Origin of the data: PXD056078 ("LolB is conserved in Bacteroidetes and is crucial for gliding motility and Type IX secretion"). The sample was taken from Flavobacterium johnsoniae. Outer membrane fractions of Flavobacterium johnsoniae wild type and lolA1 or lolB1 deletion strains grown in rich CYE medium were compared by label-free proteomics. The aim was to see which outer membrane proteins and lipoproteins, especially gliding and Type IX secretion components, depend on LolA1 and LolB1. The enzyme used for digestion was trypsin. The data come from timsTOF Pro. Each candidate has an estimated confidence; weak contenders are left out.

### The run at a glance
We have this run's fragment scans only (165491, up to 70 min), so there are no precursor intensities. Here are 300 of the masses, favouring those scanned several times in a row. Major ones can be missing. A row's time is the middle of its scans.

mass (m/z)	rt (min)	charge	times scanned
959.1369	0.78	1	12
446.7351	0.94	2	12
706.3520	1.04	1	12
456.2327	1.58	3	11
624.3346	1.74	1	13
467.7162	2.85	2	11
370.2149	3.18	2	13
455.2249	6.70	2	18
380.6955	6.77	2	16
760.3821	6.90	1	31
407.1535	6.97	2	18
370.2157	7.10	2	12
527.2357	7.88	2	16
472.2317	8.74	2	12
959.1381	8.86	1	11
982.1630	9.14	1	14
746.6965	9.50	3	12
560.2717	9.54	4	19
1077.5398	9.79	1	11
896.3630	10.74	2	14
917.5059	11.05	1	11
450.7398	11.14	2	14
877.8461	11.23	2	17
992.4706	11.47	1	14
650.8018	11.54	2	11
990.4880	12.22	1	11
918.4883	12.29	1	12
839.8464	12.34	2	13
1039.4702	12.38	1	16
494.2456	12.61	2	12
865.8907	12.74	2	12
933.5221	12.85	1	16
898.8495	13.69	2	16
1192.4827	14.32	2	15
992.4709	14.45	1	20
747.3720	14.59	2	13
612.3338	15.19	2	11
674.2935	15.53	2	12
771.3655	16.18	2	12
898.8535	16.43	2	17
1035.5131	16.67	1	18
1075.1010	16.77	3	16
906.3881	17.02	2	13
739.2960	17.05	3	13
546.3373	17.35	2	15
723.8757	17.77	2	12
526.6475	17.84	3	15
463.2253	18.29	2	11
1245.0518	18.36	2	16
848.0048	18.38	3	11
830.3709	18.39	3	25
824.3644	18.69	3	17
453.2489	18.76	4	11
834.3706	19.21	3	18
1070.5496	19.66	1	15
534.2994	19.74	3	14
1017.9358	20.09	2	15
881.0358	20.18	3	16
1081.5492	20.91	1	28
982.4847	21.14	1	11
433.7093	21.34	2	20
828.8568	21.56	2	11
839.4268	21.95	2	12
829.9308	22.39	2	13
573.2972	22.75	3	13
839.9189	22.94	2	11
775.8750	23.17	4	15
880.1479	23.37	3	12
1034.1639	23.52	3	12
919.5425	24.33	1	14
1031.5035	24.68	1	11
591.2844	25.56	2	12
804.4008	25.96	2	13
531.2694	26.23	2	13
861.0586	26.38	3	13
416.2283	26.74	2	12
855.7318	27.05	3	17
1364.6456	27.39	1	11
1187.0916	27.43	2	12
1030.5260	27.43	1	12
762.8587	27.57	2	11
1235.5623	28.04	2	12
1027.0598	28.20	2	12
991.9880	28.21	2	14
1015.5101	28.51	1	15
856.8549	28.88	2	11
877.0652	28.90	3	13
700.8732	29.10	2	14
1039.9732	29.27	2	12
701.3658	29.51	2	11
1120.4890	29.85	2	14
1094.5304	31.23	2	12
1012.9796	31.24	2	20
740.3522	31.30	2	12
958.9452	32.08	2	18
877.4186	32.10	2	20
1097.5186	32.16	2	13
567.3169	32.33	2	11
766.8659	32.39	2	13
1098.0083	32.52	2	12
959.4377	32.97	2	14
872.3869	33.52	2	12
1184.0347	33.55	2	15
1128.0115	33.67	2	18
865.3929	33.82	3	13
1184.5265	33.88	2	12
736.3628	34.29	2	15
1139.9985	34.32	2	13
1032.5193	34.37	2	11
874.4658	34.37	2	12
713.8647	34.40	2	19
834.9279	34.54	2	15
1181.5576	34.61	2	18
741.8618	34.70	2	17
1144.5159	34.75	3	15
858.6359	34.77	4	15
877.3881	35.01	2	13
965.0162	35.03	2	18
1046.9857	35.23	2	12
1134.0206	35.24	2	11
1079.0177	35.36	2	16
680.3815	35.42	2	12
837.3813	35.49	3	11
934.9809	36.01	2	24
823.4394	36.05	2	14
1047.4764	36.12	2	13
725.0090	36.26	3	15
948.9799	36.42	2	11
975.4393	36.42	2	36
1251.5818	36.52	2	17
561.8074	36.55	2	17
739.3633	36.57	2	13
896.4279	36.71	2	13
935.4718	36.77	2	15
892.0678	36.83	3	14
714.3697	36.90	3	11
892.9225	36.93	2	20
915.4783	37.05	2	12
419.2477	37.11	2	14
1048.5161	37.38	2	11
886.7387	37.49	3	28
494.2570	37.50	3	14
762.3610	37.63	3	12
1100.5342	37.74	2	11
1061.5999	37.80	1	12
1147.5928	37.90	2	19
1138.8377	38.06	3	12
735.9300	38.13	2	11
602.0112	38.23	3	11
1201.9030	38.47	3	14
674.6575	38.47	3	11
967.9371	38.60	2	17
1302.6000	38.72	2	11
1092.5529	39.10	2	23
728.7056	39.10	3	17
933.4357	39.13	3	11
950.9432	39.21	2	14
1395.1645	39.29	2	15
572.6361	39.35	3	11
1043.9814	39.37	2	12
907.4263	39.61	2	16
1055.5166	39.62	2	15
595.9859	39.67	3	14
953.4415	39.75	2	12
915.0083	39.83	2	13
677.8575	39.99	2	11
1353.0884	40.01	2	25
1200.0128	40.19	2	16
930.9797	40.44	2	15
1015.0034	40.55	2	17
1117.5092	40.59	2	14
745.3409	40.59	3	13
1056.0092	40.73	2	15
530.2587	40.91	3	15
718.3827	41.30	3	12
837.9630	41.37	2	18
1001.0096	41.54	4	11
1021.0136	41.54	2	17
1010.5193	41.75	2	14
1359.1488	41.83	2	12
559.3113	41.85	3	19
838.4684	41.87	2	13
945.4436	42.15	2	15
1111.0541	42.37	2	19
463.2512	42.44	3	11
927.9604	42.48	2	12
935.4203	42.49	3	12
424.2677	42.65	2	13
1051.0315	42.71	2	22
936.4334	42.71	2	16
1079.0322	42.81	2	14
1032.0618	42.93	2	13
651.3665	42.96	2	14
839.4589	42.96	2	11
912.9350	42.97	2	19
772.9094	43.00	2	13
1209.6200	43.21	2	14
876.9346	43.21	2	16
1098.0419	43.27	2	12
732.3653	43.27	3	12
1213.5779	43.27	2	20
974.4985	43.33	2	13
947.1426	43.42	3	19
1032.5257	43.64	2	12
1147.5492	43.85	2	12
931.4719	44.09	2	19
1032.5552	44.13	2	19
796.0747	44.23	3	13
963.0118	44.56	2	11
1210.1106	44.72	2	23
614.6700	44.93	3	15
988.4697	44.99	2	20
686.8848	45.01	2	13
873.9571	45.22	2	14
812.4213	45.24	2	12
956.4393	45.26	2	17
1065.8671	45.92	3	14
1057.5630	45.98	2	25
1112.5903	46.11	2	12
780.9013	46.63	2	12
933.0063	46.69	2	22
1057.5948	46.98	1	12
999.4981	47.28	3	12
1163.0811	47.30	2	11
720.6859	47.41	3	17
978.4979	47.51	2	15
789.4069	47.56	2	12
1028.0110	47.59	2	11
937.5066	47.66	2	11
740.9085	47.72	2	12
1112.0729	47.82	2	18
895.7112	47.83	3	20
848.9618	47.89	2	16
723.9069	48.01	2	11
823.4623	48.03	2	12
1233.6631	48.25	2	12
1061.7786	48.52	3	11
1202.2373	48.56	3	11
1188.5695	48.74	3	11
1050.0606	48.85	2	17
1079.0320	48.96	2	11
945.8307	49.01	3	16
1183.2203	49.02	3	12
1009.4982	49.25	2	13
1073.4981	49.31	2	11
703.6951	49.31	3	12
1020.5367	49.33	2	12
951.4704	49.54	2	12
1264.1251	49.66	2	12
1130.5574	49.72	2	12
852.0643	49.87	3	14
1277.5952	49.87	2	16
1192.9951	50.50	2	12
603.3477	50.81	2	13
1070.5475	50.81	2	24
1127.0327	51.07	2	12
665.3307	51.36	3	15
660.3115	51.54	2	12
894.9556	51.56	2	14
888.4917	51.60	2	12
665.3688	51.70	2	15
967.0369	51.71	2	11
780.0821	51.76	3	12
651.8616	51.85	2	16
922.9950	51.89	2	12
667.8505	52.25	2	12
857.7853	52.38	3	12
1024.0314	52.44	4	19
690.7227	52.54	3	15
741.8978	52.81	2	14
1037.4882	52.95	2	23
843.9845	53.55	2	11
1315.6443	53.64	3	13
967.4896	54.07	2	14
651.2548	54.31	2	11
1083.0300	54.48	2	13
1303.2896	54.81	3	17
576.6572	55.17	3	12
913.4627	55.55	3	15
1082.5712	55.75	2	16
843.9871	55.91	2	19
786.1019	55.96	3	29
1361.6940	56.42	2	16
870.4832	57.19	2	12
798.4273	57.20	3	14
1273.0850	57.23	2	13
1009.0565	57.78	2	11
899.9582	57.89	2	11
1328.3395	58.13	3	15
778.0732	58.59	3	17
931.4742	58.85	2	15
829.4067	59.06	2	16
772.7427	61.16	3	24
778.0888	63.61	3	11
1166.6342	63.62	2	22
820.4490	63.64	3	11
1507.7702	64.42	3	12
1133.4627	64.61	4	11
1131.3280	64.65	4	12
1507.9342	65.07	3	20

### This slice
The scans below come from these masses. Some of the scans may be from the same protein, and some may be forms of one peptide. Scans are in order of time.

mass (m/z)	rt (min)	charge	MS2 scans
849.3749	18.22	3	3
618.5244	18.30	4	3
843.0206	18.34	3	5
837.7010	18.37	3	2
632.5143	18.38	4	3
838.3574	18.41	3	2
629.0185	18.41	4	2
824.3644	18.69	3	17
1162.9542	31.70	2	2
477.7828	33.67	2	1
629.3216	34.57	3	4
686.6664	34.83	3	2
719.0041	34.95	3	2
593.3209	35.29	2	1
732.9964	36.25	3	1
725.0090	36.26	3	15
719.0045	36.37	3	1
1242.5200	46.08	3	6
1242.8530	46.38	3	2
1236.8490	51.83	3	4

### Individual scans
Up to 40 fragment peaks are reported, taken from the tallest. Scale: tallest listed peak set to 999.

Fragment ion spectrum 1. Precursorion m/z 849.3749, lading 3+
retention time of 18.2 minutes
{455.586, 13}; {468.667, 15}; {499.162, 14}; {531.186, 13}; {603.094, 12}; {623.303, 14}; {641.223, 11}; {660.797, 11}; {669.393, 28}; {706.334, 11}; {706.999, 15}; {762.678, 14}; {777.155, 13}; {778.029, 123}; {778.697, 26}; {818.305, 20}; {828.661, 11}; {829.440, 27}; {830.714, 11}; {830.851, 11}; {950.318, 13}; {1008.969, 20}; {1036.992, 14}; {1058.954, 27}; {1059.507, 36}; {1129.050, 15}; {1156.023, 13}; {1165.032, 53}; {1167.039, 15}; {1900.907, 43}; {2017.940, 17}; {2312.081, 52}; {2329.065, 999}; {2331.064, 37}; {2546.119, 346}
Leading candidate: GC(cam)PDTDGDGIADKDDK(cam)C(cam)PTVAGPK, 15%; or GC(cam)PDTDGDGIADK(cam)DDKC(cam)PTVAGPK, 15%
Annotated peaks (top candidate): 2329.07 = y22, 2546.12 = precursor, 1165.03 = y22^2, 1900.91 = y18, 669.39 = y7, 531.19 = b5, 1156.02 = y22-H2O^2

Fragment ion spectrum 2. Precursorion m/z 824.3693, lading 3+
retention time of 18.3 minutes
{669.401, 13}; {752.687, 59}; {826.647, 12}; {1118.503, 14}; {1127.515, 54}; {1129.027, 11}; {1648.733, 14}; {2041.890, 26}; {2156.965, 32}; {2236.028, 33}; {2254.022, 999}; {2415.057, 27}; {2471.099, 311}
Leading candidate: unknown

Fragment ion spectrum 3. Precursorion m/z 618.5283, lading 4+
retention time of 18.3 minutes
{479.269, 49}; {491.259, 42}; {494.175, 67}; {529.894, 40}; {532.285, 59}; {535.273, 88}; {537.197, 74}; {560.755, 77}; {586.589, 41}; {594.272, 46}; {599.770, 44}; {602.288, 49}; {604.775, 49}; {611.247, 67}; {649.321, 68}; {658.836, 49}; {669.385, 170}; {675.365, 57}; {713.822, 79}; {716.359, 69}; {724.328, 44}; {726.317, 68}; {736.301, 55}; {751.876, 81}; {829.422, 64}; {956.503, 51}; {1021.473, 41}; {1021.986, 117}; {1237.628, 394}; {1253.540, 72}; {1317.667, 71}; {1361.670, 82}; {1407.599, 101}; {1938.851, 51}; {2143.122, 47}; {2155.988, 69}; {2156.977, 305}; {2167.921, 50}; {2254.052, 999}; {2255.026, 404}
Leading candidate: GC(cam)PDTDGDGIADKD(-h2o)DKC(cam)PTVAGPK, 10%; or GC(cam)PDTDGDGIADKDD(-h2o)KC(cam)PTVAGPK, 10%; or GC(cam)PDT(-h2o)DGDGIADKDDKC(cam)PTVAGPK, 5%
Annotated peaks (top candidate): 2254.05 = y22, 2156.98 = y21, 669.39 = y7, 649.32 = y12^2, 829.42 = y8, 479.27 = y9^2, 1021.47 = y20^2

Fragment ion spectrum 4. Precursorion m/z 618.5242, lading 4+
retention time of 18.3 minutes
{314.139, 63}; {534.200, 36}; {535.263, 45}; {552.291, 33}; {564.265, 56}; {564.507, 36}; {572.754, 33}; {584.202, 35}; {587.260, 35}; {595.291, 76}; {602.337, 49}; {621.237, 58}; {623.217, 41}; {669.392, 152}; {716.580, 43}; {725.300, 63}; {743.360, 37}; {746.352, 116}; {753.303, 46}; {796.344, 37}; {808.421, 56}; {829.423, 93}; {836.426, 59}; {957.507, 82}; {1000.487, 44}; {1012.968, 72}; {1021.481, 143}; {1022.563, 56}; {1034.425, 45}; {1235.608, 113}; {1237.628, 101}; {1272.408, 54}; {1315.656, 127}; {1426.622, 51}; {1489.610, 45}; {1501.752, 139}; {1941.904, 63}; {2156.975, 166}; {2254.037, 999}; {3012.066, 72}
Leading candidate: GC(cam)PDT(-h2o)DGDGIADKDDKC(cam)PTVAGPK, 15%; or GC(cam)PDTD(-h2o)GDGIADKDDKC(cam)PTVAGPK, 10%; or GC(cam)PDTDGD(-h2o)GIADKDDKC(cam)PTVAGPK, 10%
Annotated peaks (top candidate): 2254.04 = y22, 2156.98 = y21, 669.39 = y7, 1021.48 = y20^2, 1501.75 = y14, 1315.66 = y12, 829.42 = y8, 957.51 = y9, 1012.97 = y20-NH3^2, 1941.90 = y19-NH3, 836.43 = y16^2, 564.27 = y22^4

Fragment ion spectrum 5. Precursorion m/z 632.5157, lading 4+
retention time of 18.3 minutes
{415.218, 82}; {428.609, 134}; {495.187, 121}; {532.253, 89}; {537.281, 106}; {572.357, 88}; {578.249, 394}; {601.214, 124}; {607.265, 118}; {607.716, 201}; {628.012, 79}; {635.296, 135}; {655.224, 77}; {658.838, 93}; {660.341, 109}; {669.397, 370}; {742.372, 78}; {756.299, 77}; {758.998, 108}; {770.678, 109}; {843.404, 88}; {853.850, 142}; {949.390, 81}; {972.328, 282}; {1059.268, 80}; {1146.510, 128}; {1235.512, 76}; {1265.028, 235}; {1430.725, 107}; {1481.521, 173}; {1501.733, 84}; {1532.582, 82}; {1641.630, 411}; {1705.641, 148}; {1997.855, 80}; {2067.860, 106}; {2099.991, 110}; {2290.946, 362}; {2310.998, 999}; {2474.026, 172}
Leading candidate: GC(cam)PDTDGDGIADKDDKC(cam)PTVAGPK with a calcium ion in place of two protons (+37.947 Da) (unlocalised), 40%
Annotated peaks: 669.40 = y7, 1146.51 = y22-H2O^2, 770.68 = y22^3, 1430.73 = y13, 1501.73 = y14, 415.22 = y8^2, 628.01 = precursor-H2O^4, 742.37 = y14-H2O^2, 1235.51 = y23^2

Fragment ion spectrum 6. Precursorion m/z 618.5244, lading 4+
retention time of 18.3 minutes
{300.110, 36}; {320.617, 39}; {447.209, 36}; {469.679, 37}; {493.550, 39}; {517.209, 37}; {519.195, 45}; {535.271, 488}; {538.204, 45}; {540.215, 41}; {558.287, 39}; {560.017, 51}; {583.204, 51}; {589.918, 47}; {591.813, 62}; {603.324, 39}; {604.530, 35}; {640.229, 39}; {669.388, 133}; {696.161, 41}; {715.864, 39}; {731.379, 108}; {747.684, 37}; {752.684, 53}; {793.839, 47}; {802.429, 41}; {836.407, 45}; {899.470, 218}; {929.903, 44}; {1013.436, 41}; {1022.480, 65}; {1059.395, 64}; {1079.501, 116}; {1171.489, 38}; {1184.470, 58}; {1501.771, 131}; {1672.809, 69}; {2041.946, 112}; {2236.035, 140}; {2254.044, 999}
Leading candidate: unidentified

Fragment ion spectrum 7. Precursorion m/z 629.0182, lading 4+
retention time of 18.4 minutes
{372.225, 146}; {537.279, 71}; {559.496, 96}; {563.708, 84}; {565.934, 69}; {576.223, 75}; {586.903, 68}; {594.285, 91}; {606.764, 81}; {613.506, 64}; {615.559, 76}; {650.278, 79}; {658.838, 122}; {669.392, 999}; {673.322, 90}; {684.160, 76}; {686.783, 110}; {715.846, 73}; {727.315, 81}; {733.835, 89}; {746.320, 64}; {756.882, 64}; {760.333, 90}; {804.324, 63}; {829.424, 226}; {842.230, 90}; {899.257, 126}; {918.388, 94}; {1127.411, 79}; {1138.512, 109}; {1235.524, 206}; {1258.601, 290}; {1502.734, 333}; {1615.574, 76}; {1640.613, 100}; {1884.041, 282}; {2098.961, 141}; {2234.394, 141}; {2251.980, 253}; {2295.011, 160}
Leading candidate: GC(cam)PDTDGDGIADKDDKC(cam)PTVAGPK with an aluminium ion in place of three protons (+23.958 Da); the site is not settled, 40%
Annotated peaks: 669.39 = y7, 829.42 = y8, 372.23 = y4, 899.26 = b9, 594.29 = y11^2, 842.23 = b8, 615.56 = b17^3, 715.85 = y13^2

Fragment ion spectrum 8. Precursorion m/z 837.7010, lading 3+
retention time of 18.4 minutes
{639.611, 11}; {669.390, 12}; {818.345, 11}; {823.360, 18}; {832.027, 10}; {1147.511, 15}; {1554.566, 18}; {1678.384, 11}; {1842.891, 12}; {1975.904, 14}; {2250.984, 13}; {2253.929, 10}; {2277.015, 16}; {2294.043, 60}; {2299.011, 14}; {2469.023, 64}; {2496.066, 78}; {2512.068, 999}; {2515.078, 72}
Leading candidate: GC(cam)PDTDGDGIADKDDKC(cam)PTVAGPK plus a sodium ion in place of a proton (+21.982 Da), site not determined, 40%
Annotated peaks: 2294.04 = y22, 1554.57 = b15, 2277.02 = y22-NH3, 1147.51 = y22^2, 669.39 = y7, 832.03 = precursor-NH3^3

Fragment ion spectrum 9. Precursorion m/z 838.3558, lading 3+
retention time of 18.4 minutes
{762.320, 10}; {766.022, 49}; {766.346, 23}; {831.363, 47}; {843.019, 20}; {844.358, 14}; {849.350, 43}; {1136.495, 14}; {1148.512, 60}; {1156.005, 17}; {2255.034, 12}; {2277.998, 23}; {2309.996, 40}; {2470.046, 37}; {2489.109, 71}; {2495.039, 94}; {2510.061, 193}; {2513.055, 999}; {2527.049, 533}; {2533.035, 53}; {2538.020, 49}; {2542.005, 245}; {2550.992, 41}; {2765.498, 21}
Leading candidate: GC(cam)PDTDGDGIADKDDKC(cam)PTVAGPK + an aluminium ion in place of three protons (+23.958 Da) (site open), 40%
Annotated peaks: 2513.06 = precursor, 1148.51 = y22^2, 2278.00 = y22-H2O

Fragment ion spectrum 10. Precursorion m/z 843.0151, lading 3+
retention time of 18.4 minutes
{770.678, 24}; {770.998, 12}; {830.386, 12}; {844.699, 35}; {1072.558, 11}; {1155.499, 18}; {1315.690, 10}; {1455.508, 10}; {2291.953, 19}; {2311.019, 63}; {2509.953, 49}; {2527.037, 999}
Leading candidate: GC(cam)PDTDGDGIADKDDKC(cam)PTVAGPK with a calcium ion in place of two protons (+37.947 Da); the site is not settled, 40%
Annotated peaks: 2527.04 = precursor, 2291.95 = y22-H2O, 1155.50 = y22^2, 1072.56 = y10, 1455.51 = b14, 1315.69 = y12

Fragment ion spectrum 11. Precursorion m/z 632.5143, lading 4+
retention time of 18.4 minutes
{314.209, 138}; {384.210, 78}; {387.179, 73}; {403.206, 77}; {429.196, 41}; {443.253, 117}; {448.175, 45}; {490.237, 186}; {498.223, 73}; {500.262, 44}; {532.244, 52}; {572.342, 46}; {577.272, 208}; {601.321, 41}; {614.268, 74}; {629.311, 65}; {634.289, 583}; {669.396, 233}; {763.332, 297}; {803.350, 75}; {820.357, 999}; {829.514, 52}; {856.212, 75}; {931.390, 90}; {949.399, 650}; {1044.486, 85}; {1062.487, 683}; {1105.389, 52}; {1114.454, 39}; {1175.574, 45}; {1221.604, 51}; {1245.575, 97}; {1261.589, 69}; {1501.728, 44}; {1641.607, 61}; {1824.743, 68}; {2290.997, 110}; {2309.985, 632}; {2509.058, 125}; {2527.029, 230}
Leading candidate: GC(cam)PDTDGDGIADKDDKC(cam)PTVAGPK, carrying a calcium ion in place of two protons (+37.947 Da) at an undetermined site, 40%
Annotated peaks: 2309.99 = y22, 669.40 = y7, 856.21 = b8, 572.34 = y6, 1501.73 = y14

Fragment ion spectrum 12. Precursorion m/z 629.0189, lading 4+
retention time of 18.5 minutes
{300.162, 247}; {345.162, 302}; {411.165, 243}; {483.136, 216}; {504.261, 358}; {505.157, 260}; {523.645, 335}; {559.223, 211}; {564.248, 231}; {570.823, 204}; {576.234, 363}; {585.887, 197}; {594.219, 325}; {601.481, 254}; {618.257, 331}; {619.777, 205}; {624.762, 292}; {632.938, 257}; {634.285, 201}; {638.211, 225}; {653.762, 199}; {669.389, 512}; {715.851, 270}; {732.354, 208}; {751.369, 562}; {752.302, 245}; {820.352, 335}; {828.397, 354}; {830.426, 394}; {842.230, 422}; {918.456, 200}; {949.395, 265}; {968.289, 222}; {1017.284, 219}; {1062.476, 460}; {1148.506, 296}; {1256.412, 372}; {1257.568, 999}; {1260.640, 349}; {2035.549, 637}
Leading candidate: GC(cam)PDTDGDGIADKDDKC(cam)PTVAGPK with an aluminium ion in place of three protons (+23.958 Da) (unlocalised), 40%
Annotated peaks: 751.37 = y14^2, 669.39 = y7, 842.23 = b8, 1148.51 = y22^2, 624.76 = precursor-NH3^4, 715.85 = y13^2

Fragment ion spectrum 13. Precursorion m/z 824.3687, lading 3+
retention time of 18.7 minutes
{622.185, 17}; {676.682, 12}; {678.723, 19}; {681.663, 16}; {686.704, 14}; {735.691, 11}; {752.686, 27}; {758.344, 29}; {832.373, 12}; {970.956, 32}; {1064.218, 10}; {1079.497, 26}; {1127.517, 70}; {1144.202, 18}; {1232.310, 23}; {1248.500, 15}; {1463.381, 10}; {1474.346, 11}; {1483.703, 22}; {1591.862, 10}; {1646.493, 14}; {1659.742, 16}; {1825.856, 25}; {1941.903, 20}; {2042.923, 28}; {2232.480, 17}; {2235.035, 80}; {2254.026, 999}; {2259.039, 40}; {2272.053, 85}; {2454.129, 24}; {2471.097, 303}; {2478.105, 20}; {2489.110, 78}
Leading candidate: GC(cam)PDTDGDGIADKDDKC(cam)PT(-h2o)VAGPK, 10%; or GC(cam)PDTDGDGIAD(-h2o)KDDKC(cam)PTVAGPK, 5%; or GC(cam)PDTDGDGIADKD(-h2o)DKC(cam)PTVAGPK, 5%; or GC(cam)PDTDGDGIADKDD(-h2o)KC(cam)PTVAGPK, 5%
Annotated peaks (top candidate): 2254.03 = y22, 1127.52 = y22^2, 970.96 = y19^2, 1825.86 = y18, 1483.70 = y14

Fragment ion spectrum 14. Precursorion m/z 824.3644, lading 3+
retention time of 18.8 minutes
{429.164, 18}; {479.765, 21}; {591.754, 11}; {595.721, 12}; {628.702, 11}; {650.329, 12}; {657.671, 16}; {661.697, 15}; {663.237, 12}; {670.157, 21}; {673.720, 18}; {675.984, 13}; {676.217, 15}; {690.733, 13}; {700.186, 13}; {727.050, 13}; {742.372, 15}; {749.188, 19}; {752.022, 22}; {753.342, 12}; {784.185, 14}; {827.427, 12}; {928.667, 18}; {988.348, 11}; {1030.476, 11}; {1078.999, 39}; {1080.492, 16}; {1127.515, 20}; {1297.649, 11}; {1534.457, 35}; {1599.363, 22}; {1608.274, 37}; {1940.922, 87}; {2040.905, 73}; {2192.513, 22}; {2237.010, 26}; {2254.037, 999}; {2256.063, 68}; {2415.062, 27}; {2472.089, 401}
Leading candidate: GC(cam)PDTDGDGIADKDDKC(cam)PT(-h2o)VAGPK, 10%; or GC(cam)PDTDGDGIADKD(-h2o)DKC(cam)PTVAGPK, 10%; or GC(cam)PDTDGDGIADKDD(-h2o)KC(cam)PTVAGPK, 10%
Annotated peaks (top candidate): 2254.04 = y22, 1940.92 = y19, 1079.00 = y21^2, 2237.01 = y22-NH3, 752.02 = y22^3, 1127.52 = y22^2, 429.16 = internal-PDTD, 742.37 = y14^2, 827.43 = y16^2, 1297.65 = y12, 988.35 = b10

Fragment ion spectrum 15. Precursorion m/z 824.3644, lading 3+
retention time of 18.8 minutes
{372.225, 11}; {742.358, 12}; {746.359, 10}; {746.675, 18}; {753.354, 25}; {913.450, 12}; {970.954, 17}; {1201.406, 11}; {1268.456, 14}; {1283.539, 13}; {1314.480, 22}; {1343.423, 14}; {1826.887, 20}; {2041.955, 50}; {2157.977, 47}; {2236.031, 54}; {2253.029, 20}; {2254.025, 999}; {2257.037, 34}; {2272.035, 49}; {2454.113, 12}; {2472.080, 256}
Leading candidate: GC(cam)PDTDGDGIADKDDKC(cam)PT(-h2o)VAGPK, 10%; or GC(cam)PDTDGDGIADKD(-h2o)DKC(cam)PTVAGPK, 10%; or GC(cam)PDTDGDGIAD(-h2o)KDDKC(cam)PTVAGPK, 10%; or GC(cam)PDTDGDGIADKDD(-h2o)KC(cam)PTVAGPK, 10%
Annotated peaks (top candidate): 2254.03 = y22, 2236.03 = y22-H2O, 2041.96 = y20, 970.95 = y19^2, 742.36 = y14^2, 913.45 = y18^2, 372.23 = y4

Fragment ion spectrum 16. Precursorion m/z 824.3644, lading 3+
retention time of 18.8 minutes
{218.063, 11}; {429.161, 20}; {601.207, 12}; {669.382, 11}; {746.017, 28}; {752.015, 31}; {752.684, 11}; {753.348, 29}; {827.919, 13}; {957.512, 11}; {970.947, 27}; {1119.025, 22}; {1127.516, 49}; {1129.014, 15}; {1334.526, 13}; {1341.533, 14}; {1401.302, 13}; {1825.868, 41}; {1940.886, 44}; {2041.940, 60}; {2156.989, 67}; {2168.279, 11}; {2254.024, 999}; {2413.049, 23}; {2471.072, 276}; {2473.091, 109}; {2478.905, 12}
Leading candidate: GC(cam)PDTDGDGIAD(-h2o)KDDKC(cam)PTVAGPK, 10%; or GC(cam)PDTDGDGIADKD(-h2o)DKC(cam)PTVAGPK, 10%; or GC(cam)PDTDGD(-h2o)GIADKDDKC(cam)PTVAGPK, 10%; or GC(cam)PDTDGDGIADKDD(-h2o)KC(cam)PTVAGPK, 10%
Annotated peaks (top candidate): 2254.02 = y22, 2471.07 = precursor, 2156.99 = y21, 2041.94 = y20, 1127.52 = y22^2, 1940.89 = y19, 1825.87 = y18, 752.02 = y22^3, 970.95 = y19^2, 429.16 = internal-PDTD, 601.21 = internal-PDTDGD, 669.38 = y7, 218.06 = b2, 957.51 = y9

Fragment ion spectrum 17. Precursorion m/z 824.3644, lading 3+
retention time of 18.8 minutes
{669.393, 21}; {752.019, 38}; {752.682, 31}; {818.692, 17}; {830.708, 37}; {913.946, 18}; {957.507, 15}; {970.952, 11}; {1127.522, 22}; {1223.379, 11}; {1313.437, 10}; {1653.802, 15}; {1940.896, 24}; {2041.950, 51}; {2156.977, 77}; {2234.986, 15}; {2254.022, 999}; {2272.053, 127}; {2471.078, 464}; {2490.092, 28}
Leading candidate: GC(cam)PDTDGDGIAD(-h2o)KDDKC(cam)PTVAGPK, 10%; or GC(cam)PDTDGDGIADKD(-h2o)DKC(cam)PTVAGPK, 10%; or GC(cam)PDTDGDGIADKDD(-h2o)KC(cam)PTVAGPK, 10%; or GC(cam)PDTDGD(-h2o)GIADKDDKC(cam)PTVAGPK, 5%
Annotated peaks (top candidate): 2254.02 = y22, 2471.08 = precursor, 2156.98 = y21, 2041.95 = y20, 1940.90 = y19, 1127.52 = y22^2, 669.39 = y7, 818.69 = precursor-NH3^3, 1653.80 = y16, 957.51 = y9, 970.95 = y19^2

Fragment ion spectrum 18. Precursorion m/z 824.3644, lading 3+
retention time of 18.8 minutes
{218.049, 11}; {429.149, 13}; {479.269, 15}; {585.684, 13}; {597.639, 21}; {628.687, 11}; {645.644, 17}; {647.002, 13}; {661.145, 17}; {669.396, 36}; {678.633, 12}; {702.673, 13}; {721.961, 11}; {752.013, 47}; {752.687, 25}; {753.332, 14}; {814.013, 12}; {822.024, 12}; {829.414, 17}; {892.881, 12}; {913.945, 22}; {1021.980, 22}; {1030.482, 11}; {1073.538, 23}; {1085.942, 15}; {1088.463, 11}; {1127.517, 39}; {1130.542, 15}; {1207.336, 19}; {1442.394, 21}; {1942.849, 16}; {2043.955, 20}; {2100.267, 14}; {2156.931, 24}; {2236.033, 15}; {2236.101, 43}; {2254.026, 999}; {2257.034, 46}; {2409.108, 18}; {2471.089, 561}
Leading candidate: GC(cam)PD(-h2o)TDGDGIADKDDKC(cam)PTVAGPK, 30%
Annotated peaks: 2254.03 = y22, 2471.09 = precursor, 752.01 = y22^3, 1127.52 = y22^2, 669.40 = y7, 913.95 = y18-NH3^2, 1021.98 = y20-NH3^2, 829.41 = y8, 479.27 = y9^2, 1085.94 = b21^2, 2236.03 = y22-H2O, 1030.48 = y20^2

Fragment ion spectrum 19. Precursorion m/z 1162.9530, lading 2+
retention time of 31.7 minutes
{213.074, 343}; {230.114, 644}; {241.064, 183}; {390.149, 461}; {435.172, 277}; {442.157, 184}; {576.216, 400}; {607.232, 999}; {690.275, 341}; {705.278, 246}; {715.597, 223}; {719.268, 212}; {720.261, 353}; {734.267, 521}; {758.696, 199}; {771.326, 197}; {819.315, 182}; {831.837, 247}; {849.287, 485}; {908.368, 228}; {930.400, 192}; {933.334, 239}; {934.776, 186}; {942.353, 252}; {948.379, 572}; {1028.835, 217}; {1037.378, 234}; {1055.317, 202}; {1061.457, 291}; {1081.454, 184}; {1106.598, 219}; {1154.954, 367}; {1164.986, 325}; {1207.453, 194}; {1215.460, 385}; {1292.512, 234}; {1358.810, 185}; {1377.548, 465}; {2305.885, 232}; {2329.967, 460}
Leading candidate: QFNGC(cam)PDTDGDGIVDASDAC(cam)PN, 90%
Annotated peaks: 607.23 = b5, 230.11 = y2, 948.38 = y9, 734.27 = y7, 1377.55 = b13, 390.15 = y3, 576.22 = y5, 1061.46 = y10, 1207.45 = b11, 819.32 = b7

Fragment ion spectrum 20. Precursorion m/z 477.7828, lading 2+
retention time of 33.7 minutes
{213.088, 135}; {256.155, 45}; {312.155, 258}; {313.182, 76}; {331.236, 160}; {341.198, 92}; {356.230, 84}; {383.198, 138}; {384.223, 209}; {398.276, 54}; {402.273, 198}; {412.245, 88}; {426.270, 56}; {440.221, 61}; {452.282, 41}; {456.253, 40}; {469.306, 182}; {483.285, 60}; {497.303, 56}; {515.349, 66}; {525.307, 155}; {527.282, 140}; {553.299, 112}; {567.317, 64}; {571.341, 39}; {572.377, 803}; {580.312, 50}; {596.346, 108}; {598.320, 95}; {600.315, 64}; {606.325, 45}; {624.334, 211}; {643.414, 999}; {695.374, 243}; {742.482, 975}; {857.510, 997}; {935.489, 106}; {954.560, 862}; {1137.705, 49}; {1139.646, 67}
Leading candidate: PDVAGLAALK, 99%
Annotated peaks: 643.41 = y7, 857.51 = y9, 742.48 = y8, 954.56 = precursor, 572.38 = y6, 312.16 = b3, 695.37 = b8, 624.33 = b7, 402.27 = y4, 331.24 = y3, 525.31 = a6, 383.20 = b4, 213.09 = b2, 553.30 = b6, 515.35 = y5, 440.22 = b5, 606.33 = b7-H2O

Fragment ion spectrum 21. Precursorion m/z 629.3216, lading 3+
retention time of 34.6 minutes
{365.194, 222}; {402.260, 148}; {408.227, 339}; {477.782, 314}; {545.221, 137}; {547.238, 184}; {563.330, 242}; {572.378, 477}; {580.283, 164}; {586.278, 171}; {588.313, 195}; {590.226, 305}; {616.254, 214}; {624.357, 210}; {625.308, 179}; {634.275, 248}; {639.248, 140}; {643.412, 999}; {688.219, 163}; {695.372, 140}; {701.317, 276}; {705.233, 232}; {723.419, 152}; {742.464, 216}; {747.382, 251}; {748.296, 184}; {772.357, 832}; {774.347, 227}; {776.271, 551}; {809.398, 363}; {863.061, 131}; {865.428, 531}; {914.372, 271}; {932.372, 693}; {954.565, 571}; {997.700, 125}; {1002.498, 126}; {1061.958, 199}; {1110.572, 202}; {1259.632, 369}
Leading candidate: GVADKDDAC(cam)PDVAGLAALK, 90%
Annotated peaks: 643.41 = y7, 772.36 = b8, 932.37 = b9, 954.57 = y10, 865.43 = y17^2, 572.38 = y6, 477.78 = y10^2, 701.32 = b7, 914.37 = b9-H2O, 586.28 = b6

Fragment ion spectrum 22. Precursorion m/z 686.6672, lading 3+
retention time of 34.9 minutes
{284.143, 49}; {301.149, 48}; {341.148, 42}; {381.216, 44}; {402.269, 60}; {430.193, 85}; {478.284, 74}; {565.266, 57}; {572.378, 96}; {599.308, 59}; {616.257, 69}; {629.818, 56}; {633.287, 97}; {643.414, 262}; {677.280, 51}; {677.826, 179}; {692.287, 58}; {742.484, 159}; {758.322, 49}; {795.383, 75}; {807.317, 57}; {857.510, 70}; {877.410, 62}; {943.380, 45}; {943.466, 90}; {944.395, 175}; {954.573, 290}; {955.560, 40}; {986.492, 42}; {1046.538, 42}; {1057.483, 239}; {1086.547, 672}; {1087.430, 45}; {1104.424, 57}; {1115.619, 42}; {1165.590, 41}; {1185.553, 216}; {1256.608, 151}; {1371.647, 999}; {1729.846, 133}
Compared with scan 21, the neutral mass is about 172.04 Da heavier. Recurring here: that scan's y6, y7 and y10. Shifted by that mass: scan 21's b6 to 758.32 (b8 here), b8 to 944.40 (b10 here), b9 to 1104.42 (b11 here).
Leading candidate: GDGVADKDDAC(cam)PDVAGLAALK, 99%
Annotated peaks: 954.57 = y10, 643.41 = y7, 944.40 = b10, 742.48 = y8, 1729.85 = y17, 572.38 = y6, 943.47 = y19^2, 430.19 = internal-ADKD, 857.51 = y9, 402.27 = y4, 1104.42 = b11, 758.32 = b8

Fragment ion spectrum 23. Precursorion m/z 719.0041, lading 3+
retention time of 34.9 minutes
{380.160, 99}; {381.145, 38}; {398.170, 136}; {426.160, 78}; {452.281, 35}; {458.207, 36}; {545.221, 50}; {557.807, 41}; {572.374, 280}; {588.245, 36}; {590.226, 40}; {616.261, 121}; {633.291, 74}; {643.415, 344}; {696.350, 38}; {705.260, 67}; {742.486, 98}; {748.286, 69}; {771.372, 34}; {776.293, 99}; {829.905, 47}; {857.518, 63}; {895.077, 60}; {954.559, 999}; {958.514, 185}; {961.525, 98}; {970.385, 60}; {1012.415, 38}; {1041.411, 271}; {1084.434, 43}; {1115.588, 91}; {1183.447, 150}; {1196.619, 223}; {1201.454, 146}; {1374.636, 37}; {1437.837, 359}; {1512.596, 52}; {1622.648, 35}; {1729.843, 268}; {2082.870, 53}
Leading candidate: D(-h2o)GDGVADKDDAC(cam)PDVAGLAALK, 20%; or DGD(-h2o)GVADKDDAC(cam)PDVAGLAALK, 20%
Annotated peaks (top candidate): 954.56 = y10, 643.42 = y7, 572.37 = y6, 1041.41 = b11, 1729.84 = y17, 1183.45 = b12-H2O, 1201.45 = b12, 398.17 = a5, 742.49 = y8, 426.16 = b5, 748.29 = b15-NH3^2, 857.52 = y9, 970.39 = b10, 1512.60 = b15, 829.91 = y16^2, 557.81 = y11^2, 1622.65 = b17-H2O

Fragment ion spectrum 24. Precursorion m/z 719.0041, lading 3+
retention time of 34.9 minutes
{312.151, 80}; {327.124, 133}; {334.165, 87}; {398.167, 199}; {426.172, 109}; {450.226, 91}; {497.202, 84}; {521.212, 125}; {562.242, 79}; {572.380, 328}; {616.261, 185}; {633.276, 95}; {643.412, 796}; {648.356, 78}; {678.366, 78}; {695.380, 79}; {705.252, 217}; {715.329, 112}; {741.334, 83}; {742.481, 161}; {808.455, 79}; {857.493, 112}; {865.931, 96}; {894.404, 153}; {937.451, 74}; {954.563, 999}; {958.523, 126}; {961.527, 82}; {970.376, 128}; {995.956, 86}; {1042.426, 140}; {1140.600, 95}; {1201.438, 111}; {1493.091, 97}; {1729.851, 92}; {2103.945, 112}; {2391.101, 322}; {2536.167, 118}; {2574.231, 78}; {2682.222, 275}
Leading candidate: D(-h2o)GDGVADKDDAC(cam)PDVAGLAALK, 15%; or DGD(-h2o)GVADKDDAC(cam)PDVAGLAALK, 15%
Annotated peaks (top candidate): 954.56 = y10, 643.41 = y7, 572.38 = y6, 742.48 = y8, 970.38 = b10, 521.21 = b11^2, 857.49 = y9, 1201.44 = b12, 1729.85 = y17, 995.96 = b21-H2O^2, 497.20 = b6

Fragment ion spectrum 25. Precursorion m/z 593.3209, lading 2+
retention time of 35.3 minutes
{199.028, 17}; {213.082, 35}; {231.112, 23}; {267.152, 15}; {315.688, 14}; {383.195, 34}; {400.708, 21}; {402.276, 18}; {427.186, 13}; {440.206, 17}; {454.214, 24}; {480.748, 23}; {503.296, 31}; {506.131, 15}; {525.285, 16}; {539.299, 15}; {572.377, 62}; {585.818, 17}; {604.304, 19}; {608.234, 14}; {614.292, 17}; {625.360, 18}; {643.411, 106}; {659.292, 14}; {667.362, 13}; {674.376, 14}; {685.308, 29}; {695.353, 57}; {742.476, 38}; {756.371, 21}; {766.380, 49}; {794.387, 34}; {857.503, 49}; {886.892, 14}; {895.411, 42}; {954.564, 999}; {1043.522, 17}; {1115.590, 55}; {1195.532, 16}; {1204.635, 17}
Relative to scan 20, this peptide measures about 231.08 Da heavier. The peaks in common include that scan's y4, y6, y7, y8 and y9.
Leading candidate: AC(cam)PDVAGLAALK, 99%
Annotated peaks: 954.56 = y10, 643.41 = y7, 572.38 = y6, 857.50 = y9, 742.48 = y8, 383.20 = internal-PDVA, 402.28 = y4

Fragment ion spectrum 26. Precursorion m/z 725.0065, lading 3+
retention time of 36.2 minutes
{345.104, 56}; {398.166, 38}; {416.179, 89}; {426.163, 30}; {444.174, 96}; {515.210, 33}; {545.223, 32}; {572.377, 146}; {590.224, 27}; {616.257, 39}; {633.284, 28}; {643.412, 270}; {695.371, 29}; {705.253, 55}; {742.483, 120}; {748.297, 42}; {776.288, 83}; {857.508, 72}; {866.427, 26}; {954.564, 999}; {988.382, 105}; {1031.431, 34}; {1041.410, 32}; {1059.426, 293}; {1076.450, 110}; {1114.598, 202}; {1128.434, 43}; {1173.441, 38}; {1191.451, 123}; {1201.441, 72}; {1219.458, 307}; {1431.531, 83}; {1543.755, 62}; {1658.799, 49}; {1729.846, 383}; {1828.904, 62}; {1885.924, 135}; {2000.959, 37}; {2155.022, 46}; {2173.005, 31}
Compared with scan 22, this peptide measures about 115.02 Da heavier. Shared peaks include that scan's y6, y7, y8, y9, y10 and y17. Shifted by that mass: scan 22's b10 to 1059.43 (b11 here), b11 to 1219.46 (b12 here).
Leading candidate: DGDGVADKDDAC(cam)PDVAGLAALK, 99%
Annotated peaks: 954.56 = y10, 1729.85 = y17, 1219.46 = b12, 1059.43 = b11, 643.41 = y7, 1114.60 = y11, 572.38 = y6, 1885.92 = y19, 1191.45 = a12, 742.48 = y8, 988.38 = b10, 444.17 = b5, 416.18 = a5, 1431.53 = b14, 857.51 = y9, 1201.44 = b12-H2O, 1543.76 = y15, 1828.90 = y18, 345.10 = b4, 1658.80 = y16, 2000.96 = y20, 1031.43 = a11, 515.21 = b6, 1041.41 = b11-H2O, 2173.01 = precursor, 426.16 = b5-H2O

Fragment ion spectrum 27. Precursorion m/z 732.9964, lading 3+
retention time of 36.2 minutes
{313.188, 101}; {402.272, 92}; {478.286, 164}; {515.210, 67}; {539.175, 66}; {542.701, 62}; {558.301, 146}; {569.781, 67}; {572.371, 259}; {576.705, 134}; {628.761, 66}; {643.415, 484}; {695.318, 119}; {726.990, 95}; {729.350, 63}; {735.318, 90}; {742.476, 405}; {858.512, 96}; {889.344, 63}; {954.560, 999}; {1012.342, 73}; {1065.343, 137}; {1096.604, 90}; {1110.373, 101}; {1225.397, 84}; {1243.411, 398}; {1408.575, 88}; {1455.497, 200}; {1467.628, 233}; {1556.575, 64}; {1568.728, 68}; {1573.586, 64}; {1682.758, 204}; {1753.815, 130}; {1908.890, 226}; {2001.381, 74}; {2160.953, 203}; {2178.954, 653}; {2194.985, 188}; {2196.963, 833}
Leading candidate: DGDGVADKDDAC(cam)PDVAGLAALK with an aluminium ion in place of three protons (+23.958 Da) (unlocalised), 40%
Annotated peaks: 954.56 = y10, 2196.96 = precursor, 643.42 = y7, 742.48 = y8, 1243.41 = b12, 572.37 = y6, 1682.76 = y16, 1455.50 = b14, 1753.82 = y17, 313.19 = internal-AGLA, 726.99 = precursor-H2O^3, 402.27 = y4, 1225.40 = b12-H2O, 1012.34 = b10, 515.21 = b6, 889.34 = b18-H2O^2

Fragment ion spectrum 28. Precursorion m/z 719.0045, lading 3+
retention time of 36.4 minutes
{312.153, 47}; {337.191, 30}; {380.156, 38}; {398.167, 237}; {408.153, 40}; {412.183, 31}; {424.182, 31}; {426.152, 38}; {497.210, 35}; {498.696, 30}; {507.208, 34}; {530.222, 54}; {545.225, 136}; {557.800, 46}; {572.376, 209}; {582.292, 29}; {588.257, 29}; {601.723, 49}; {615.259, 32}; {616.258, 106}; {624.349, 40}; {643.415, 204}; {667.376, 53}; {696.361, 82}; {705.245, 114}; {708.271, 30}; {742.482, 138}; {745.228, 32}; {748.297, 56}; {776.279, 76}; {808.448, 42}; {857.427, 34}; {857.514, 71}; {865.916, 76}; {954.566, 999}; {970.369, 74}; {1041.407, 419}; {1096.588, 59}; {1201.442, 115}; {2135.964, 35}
Leading candidate: DGD(-h2o)GVADKDDAC(cam)PDVAGLAALK, 15%; or D(-h2o)GDGVADKDDAC(cam)PDVAGLAALK, 15%
Annotated peaks (top candidate): 954.57 = y10, 1041.41 = b11, 572.38 = y6, 643.42 = y7, 742.48 = y8, 1201.44 = b12, 970.37 = b10, 857.51 = y9, 1096.59 = y11-H2O, 312.15 = internal-PDV, 557.80 = y11^2, 408.15 = b5-H2O

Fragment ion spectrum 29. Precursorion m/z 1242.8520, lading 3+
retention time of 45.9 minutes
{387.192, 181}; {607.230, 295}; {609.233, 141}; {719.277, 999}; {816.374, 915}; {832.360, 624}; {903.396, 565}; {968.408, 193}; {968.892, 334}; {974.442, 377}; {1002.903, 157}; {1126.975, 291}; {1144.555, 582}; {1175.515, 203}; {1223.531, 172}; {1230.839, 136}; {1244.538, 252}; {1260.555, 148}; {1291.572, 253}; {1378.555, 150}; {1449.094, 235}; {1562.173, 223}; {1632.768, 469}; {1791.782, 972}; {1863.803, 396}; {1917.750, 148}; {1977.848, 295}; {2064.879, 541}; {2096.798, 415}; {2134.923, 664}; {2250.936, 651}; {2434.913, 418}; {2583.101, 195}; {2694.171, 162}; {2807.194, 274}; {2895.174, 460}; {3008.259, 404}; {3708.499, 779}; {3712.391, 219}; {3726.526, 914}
Relative to scan 19, the neutral mass is about 1401.64 Da heavier. The peaks in common include scan 19's b5. Shifted by that mass: scan 19's y3 to 1791.78 (y16 here), y5 to 1977.85 (y18 here).
Leading candidate: QFNGC(cam)PDTDGDGIVDASDAC(cam)PNEFGLAALN(deam)GC(cam)PDR, 90%
Annotated peaks: 719.28 = y6, 1791.78 = y16, 816.37 = y15^2, 3726.53 = precursor, 2250.94 = y21, 832.36 = y7, 1144.56 = y11, 903.40 = y8, 2064.88 = y19, 2895.17 = b28, 3008.26 = b29, 974.44 = y9, 607.23 = b5, 1977.85 = y18, 2807.19 = y27, 1175.52 = y22^2, 387.19 = y3, 1223.53 = y23-NH3^2, 1917.75 = b19-H2O, 1260.56 = y24^2

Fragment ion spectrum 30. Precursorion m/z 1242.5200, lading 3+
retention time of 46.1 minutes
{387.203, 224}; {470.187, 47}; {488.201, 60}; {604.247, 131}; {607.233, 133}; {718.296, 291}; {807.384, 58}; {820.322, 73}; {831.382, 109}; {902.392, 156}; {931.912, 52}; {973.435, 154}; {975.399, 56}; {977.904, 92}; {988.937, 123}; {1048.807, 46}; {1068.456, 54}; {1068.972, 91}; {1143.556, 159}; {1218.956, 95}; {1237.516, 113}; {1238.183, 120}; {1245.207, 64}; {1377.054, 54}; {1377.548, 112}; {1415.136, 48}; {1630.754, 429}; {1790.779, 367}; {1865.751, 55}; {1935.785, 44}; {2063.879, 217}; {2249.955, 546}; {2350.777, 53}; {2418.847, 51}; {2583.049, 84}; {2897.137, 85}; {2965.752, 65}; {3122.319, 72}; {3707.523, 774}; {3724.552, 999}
Against scan 29, the neutral mass is about 1.00 Da lighter. Recurring here: scan 29's b5. Shifted by that mass: that scan's y6 to 718.30, y7 to 831.38, y9 to 973.44, y11 to 1143.56, y16 to 1790.78.
Leading candidate: QFNGC(cam)PDTDGDGIVDASDAC(cam)PNEFGLAALNGC(cam)PDR, 90%
Annotated peaks: 2249.96 = y21, 1630.75 = y15, 1790.78 = y16, 718.30 = y6, 387.20 = y3, 2063.88 = y19, 1143.56 = y11, 973.44 = y9, 607.23 = b5, 604.25 = y5, 988.94 = y18^2, 1377.55 = b13, 831.38 = y7, 2583.05 = b24, 3122.32 = b30, 807.38 = y15-NH3^2, 1935.79 = b19

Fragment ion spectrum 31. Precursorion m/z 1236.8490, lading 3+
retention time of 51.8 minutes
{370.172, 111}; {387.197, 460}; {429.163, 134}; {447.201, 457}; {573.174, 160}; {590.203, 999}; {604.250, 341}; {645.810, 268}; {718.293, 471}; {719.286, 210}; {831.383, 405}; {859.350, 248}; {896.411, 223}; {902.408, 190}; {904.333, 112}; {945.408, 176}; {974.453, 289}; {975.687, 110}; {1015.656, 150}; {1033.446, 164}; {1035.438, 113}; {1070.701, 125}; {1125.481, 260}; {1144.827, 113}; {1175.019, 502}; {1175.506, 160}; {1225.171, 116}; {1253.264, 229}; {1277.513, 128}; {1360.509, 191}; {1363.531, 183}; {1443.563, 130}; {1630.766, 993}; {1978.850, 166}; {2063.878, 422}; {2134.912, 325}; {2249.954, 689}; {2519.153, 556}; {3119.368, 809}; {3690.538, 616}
Against scan 30, this peptide measures about 17.01 Da lighter. Recurring here: scan 30's y3, y5, y6, y7, y15, y19 and y21. Moved by the same mass: scan 30's b13 to 1360.51.
Leading candidate: (pyro)-QFNGC(cam)PDTDGDGIVDASDAC(cam)PNEFGLAALNGC(cam)PDR, 90%
Annotated peaks: 590.20 = b5, 1630.77 = y15, 3119.37 = y30, 2249.95 = y21, 2519.15 = y24, 1175.02 = y22^2, 718.29 = y6, 387.20 = y3, 2063.88 = y19, 831.38 = y7, 604.25 = y5, 2134.91 = y20, 645.81 = y12^2, 1125.48 = y21^2, 1360.51 = b13, 902.41 = y8, 573.17 = b5-NH3, 429.16 = internal-PDTD, 370.17 = y3-NH3

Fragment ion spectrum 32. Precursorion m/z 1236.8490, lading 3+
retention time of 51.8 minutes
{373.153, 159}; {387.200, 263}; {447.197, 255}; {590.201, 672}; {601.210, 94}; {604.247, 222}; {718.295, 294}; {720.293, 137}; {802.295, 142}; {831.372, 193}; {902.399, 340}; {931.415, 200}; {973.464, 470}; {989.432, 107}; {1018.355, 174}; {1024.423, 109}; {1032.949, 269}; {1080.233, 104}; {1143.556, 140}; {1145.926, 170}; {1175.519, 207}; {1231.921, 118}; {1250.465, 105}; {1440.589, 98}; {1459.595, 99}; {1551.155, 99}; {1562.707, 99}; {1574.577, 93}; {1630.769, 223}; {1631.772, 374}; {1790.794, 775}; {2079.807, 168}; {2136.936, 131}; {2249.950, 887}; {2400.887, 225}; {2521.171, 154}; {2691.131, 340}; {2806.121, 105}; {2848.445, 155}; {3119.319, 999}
The same precursor as scan 31 and at about the same time. Shared peaks include that scan's y3, y5, y6, y7, y8, y15, y21 and y30.
Leading candidate: (pyro)-QFNGC(cam)PDTDGDGIVDASDAC(cam)PNEFGLAALNGC(cam)PDR, 90%
Annotated peaks: 3119.32 = y30, 2249.95 = y21, 1790.79 = y16, 590.20 = b5, 973.46 = y9, 1631.77 = y15 iso1, 902.40 = y8, 2691.13 = y26, 718.30 = y6, 387.20 = y3, 2400.89 = b23-H2O, 1630.77 = y15, 604.25 = y5, 931.42 = y17^2, 831.37 = y7, 1018.36 = b9, 373.15 = b3, 802.30 = b7, 1143.56 = y11, 1551.16 = y30-H2O^2, 1459.60 = b14, 601.21 = internal-PDTDGD, 1574.58 = b15

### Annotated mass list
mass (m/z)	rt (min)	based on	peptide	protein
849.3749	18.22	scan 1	GC(cam)PDTDGDGIADKDDK(cam)C(cam)PTVAGPK (only a guess)	OmpA/MotB domain protein (A5FM39), if the peptide is right
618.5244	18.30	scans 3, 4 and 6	GC(cam)PDT(-h2o)DGDGIADKDDKC(cam)PTVAGPK (only a guess)	OmpA/MotB domain protein (A5FM39), if the peptide is right
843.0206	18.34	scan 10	GC(cam)PDTDGDGIADKDDKC(cam)PTVAGPK and a calcium ion in place of two protons (+37.947 Da), position not fixed by the fragments (only a guess)	OmpA/MotB domain protein (A5FM39), if the peptide is right
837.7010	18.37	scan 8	GC(cam)PDTDGDGIADKDDKC(cam)PTVAGPK, carrying a sodium ion in place of a proton (+21.982 Da) at an undetermined site (only a guess)	OmpA/MotB domain protein (A5FM39), if the peptide is right
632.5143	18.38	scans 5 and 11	GC(cam)PDTDGDGIADKDDKC(cam)PTVAGPK with a calcium ion in place of two protons (+37.947 Da); the site is not settled (only a guess)	OmpA/MotB domain protein (A5FM39), if the peptide is right
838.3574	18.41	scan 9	GC(cam)PDTDGDGIADKDDKC(cam)PTVAGPK + an aluminium ion in place of three protons (+23.958 Da) (site open) (only a guess)	OmpA/MotB domain protein (A5FM39), if the peptide is right
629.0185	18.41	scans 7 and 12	GC(cam)PDTDGDGIADKDDKC(cam)PTVAGPK + an aluminium ion in place of three protons (+23.958 Da) (site open) (only a guess)	OmpA/MotB domain protein (A5FM39), if the peptide is right
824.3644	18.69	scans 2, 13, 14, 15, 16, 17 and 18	GC(cam)PD(-h2o)TDGDGIADKDDKC(cam)PTVAGPK (only a guess)	OmpA/MotB domain protein (A5FM39), if the peptide is right
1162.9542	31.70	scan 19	QFNGC(cam)PDTDGDGIVDASDAC(cam)PN	OmpA/MotB domain protein (A5FM39)
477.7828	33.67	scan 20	PDVAGLAALK	OmpA/MotB domain protein (A5FM39)
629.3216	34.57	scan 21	GVADKDDAC(cam)PDVAGLAALK	OmpA/MotB domain protein (A5FM39)
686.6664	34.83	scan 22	GDGVADKDDAC(cam)PDVAGLAALK	OmpA/MotB domain protein (A5FM39)
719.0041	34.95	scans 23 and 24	D(-h2o)GDGVADKDDAC(cam)PDVAGLAALK (only a guess)	OmpA/MotB domain protein (A5FM39), if the peptide is right
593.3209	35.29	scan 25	AC(cam)PDVAGLAALK	OmpA/MotB domain protein (A5FM39)
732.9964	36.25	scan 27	DGDGVADKDDAC(cam)PDVAGLAALK + an aluminium ion in place of three protons (+23.958 Da) (site open) (only a guess)	OmpA/MotB domain protein (A5FM39), if the peptide is right
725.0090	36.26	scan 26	DGDGVADKDDAC(cam)PDVAGLAALK	OmpA/MotB domain protein (A5FM39)
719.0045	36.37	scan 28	DGD(-h2o)GVADKDDAC(cam)PDVAGLAALK (only a guess)	OmpA/MotB domain protein (A5FM39), if the peptide is right
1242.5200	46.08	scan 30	QFNGC(cam)PDTDGDGIVDASDAC(cam)PNEFGLAALNGC(cam)PDR	OmpA/MotB domain protein (A5FM39)
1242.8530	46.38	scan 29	QFNGC(cam)PDTDGDGIVDASDAC(cam)PNEFGLAALN(deam)GC(cam)PDR	OmpA/MotB domain protein (A5FM39)
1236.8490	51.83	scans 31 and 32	(pyro)-QFNGC(cam)PDTDGDGIVDASDAC(cam)PNEFGLAALNGC(cam)PDR	OmpA/MotB domain protein (A5FM39)

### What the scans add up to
- Scans 19, 20, 21, 22, 25, 26, 29, 30, 31 and 32: 7 peptides of OmpA/MotB domain protein (Fjoh_0697, A5FM39). These scans cover residues 241-297 of its 487 residues. Scans 1, 3, 4, 5, 7, 8, 9, 10, 11, 12, 13, 14, 15, 16, 17, 18, 23, 24, 27 and 28 may belong here too.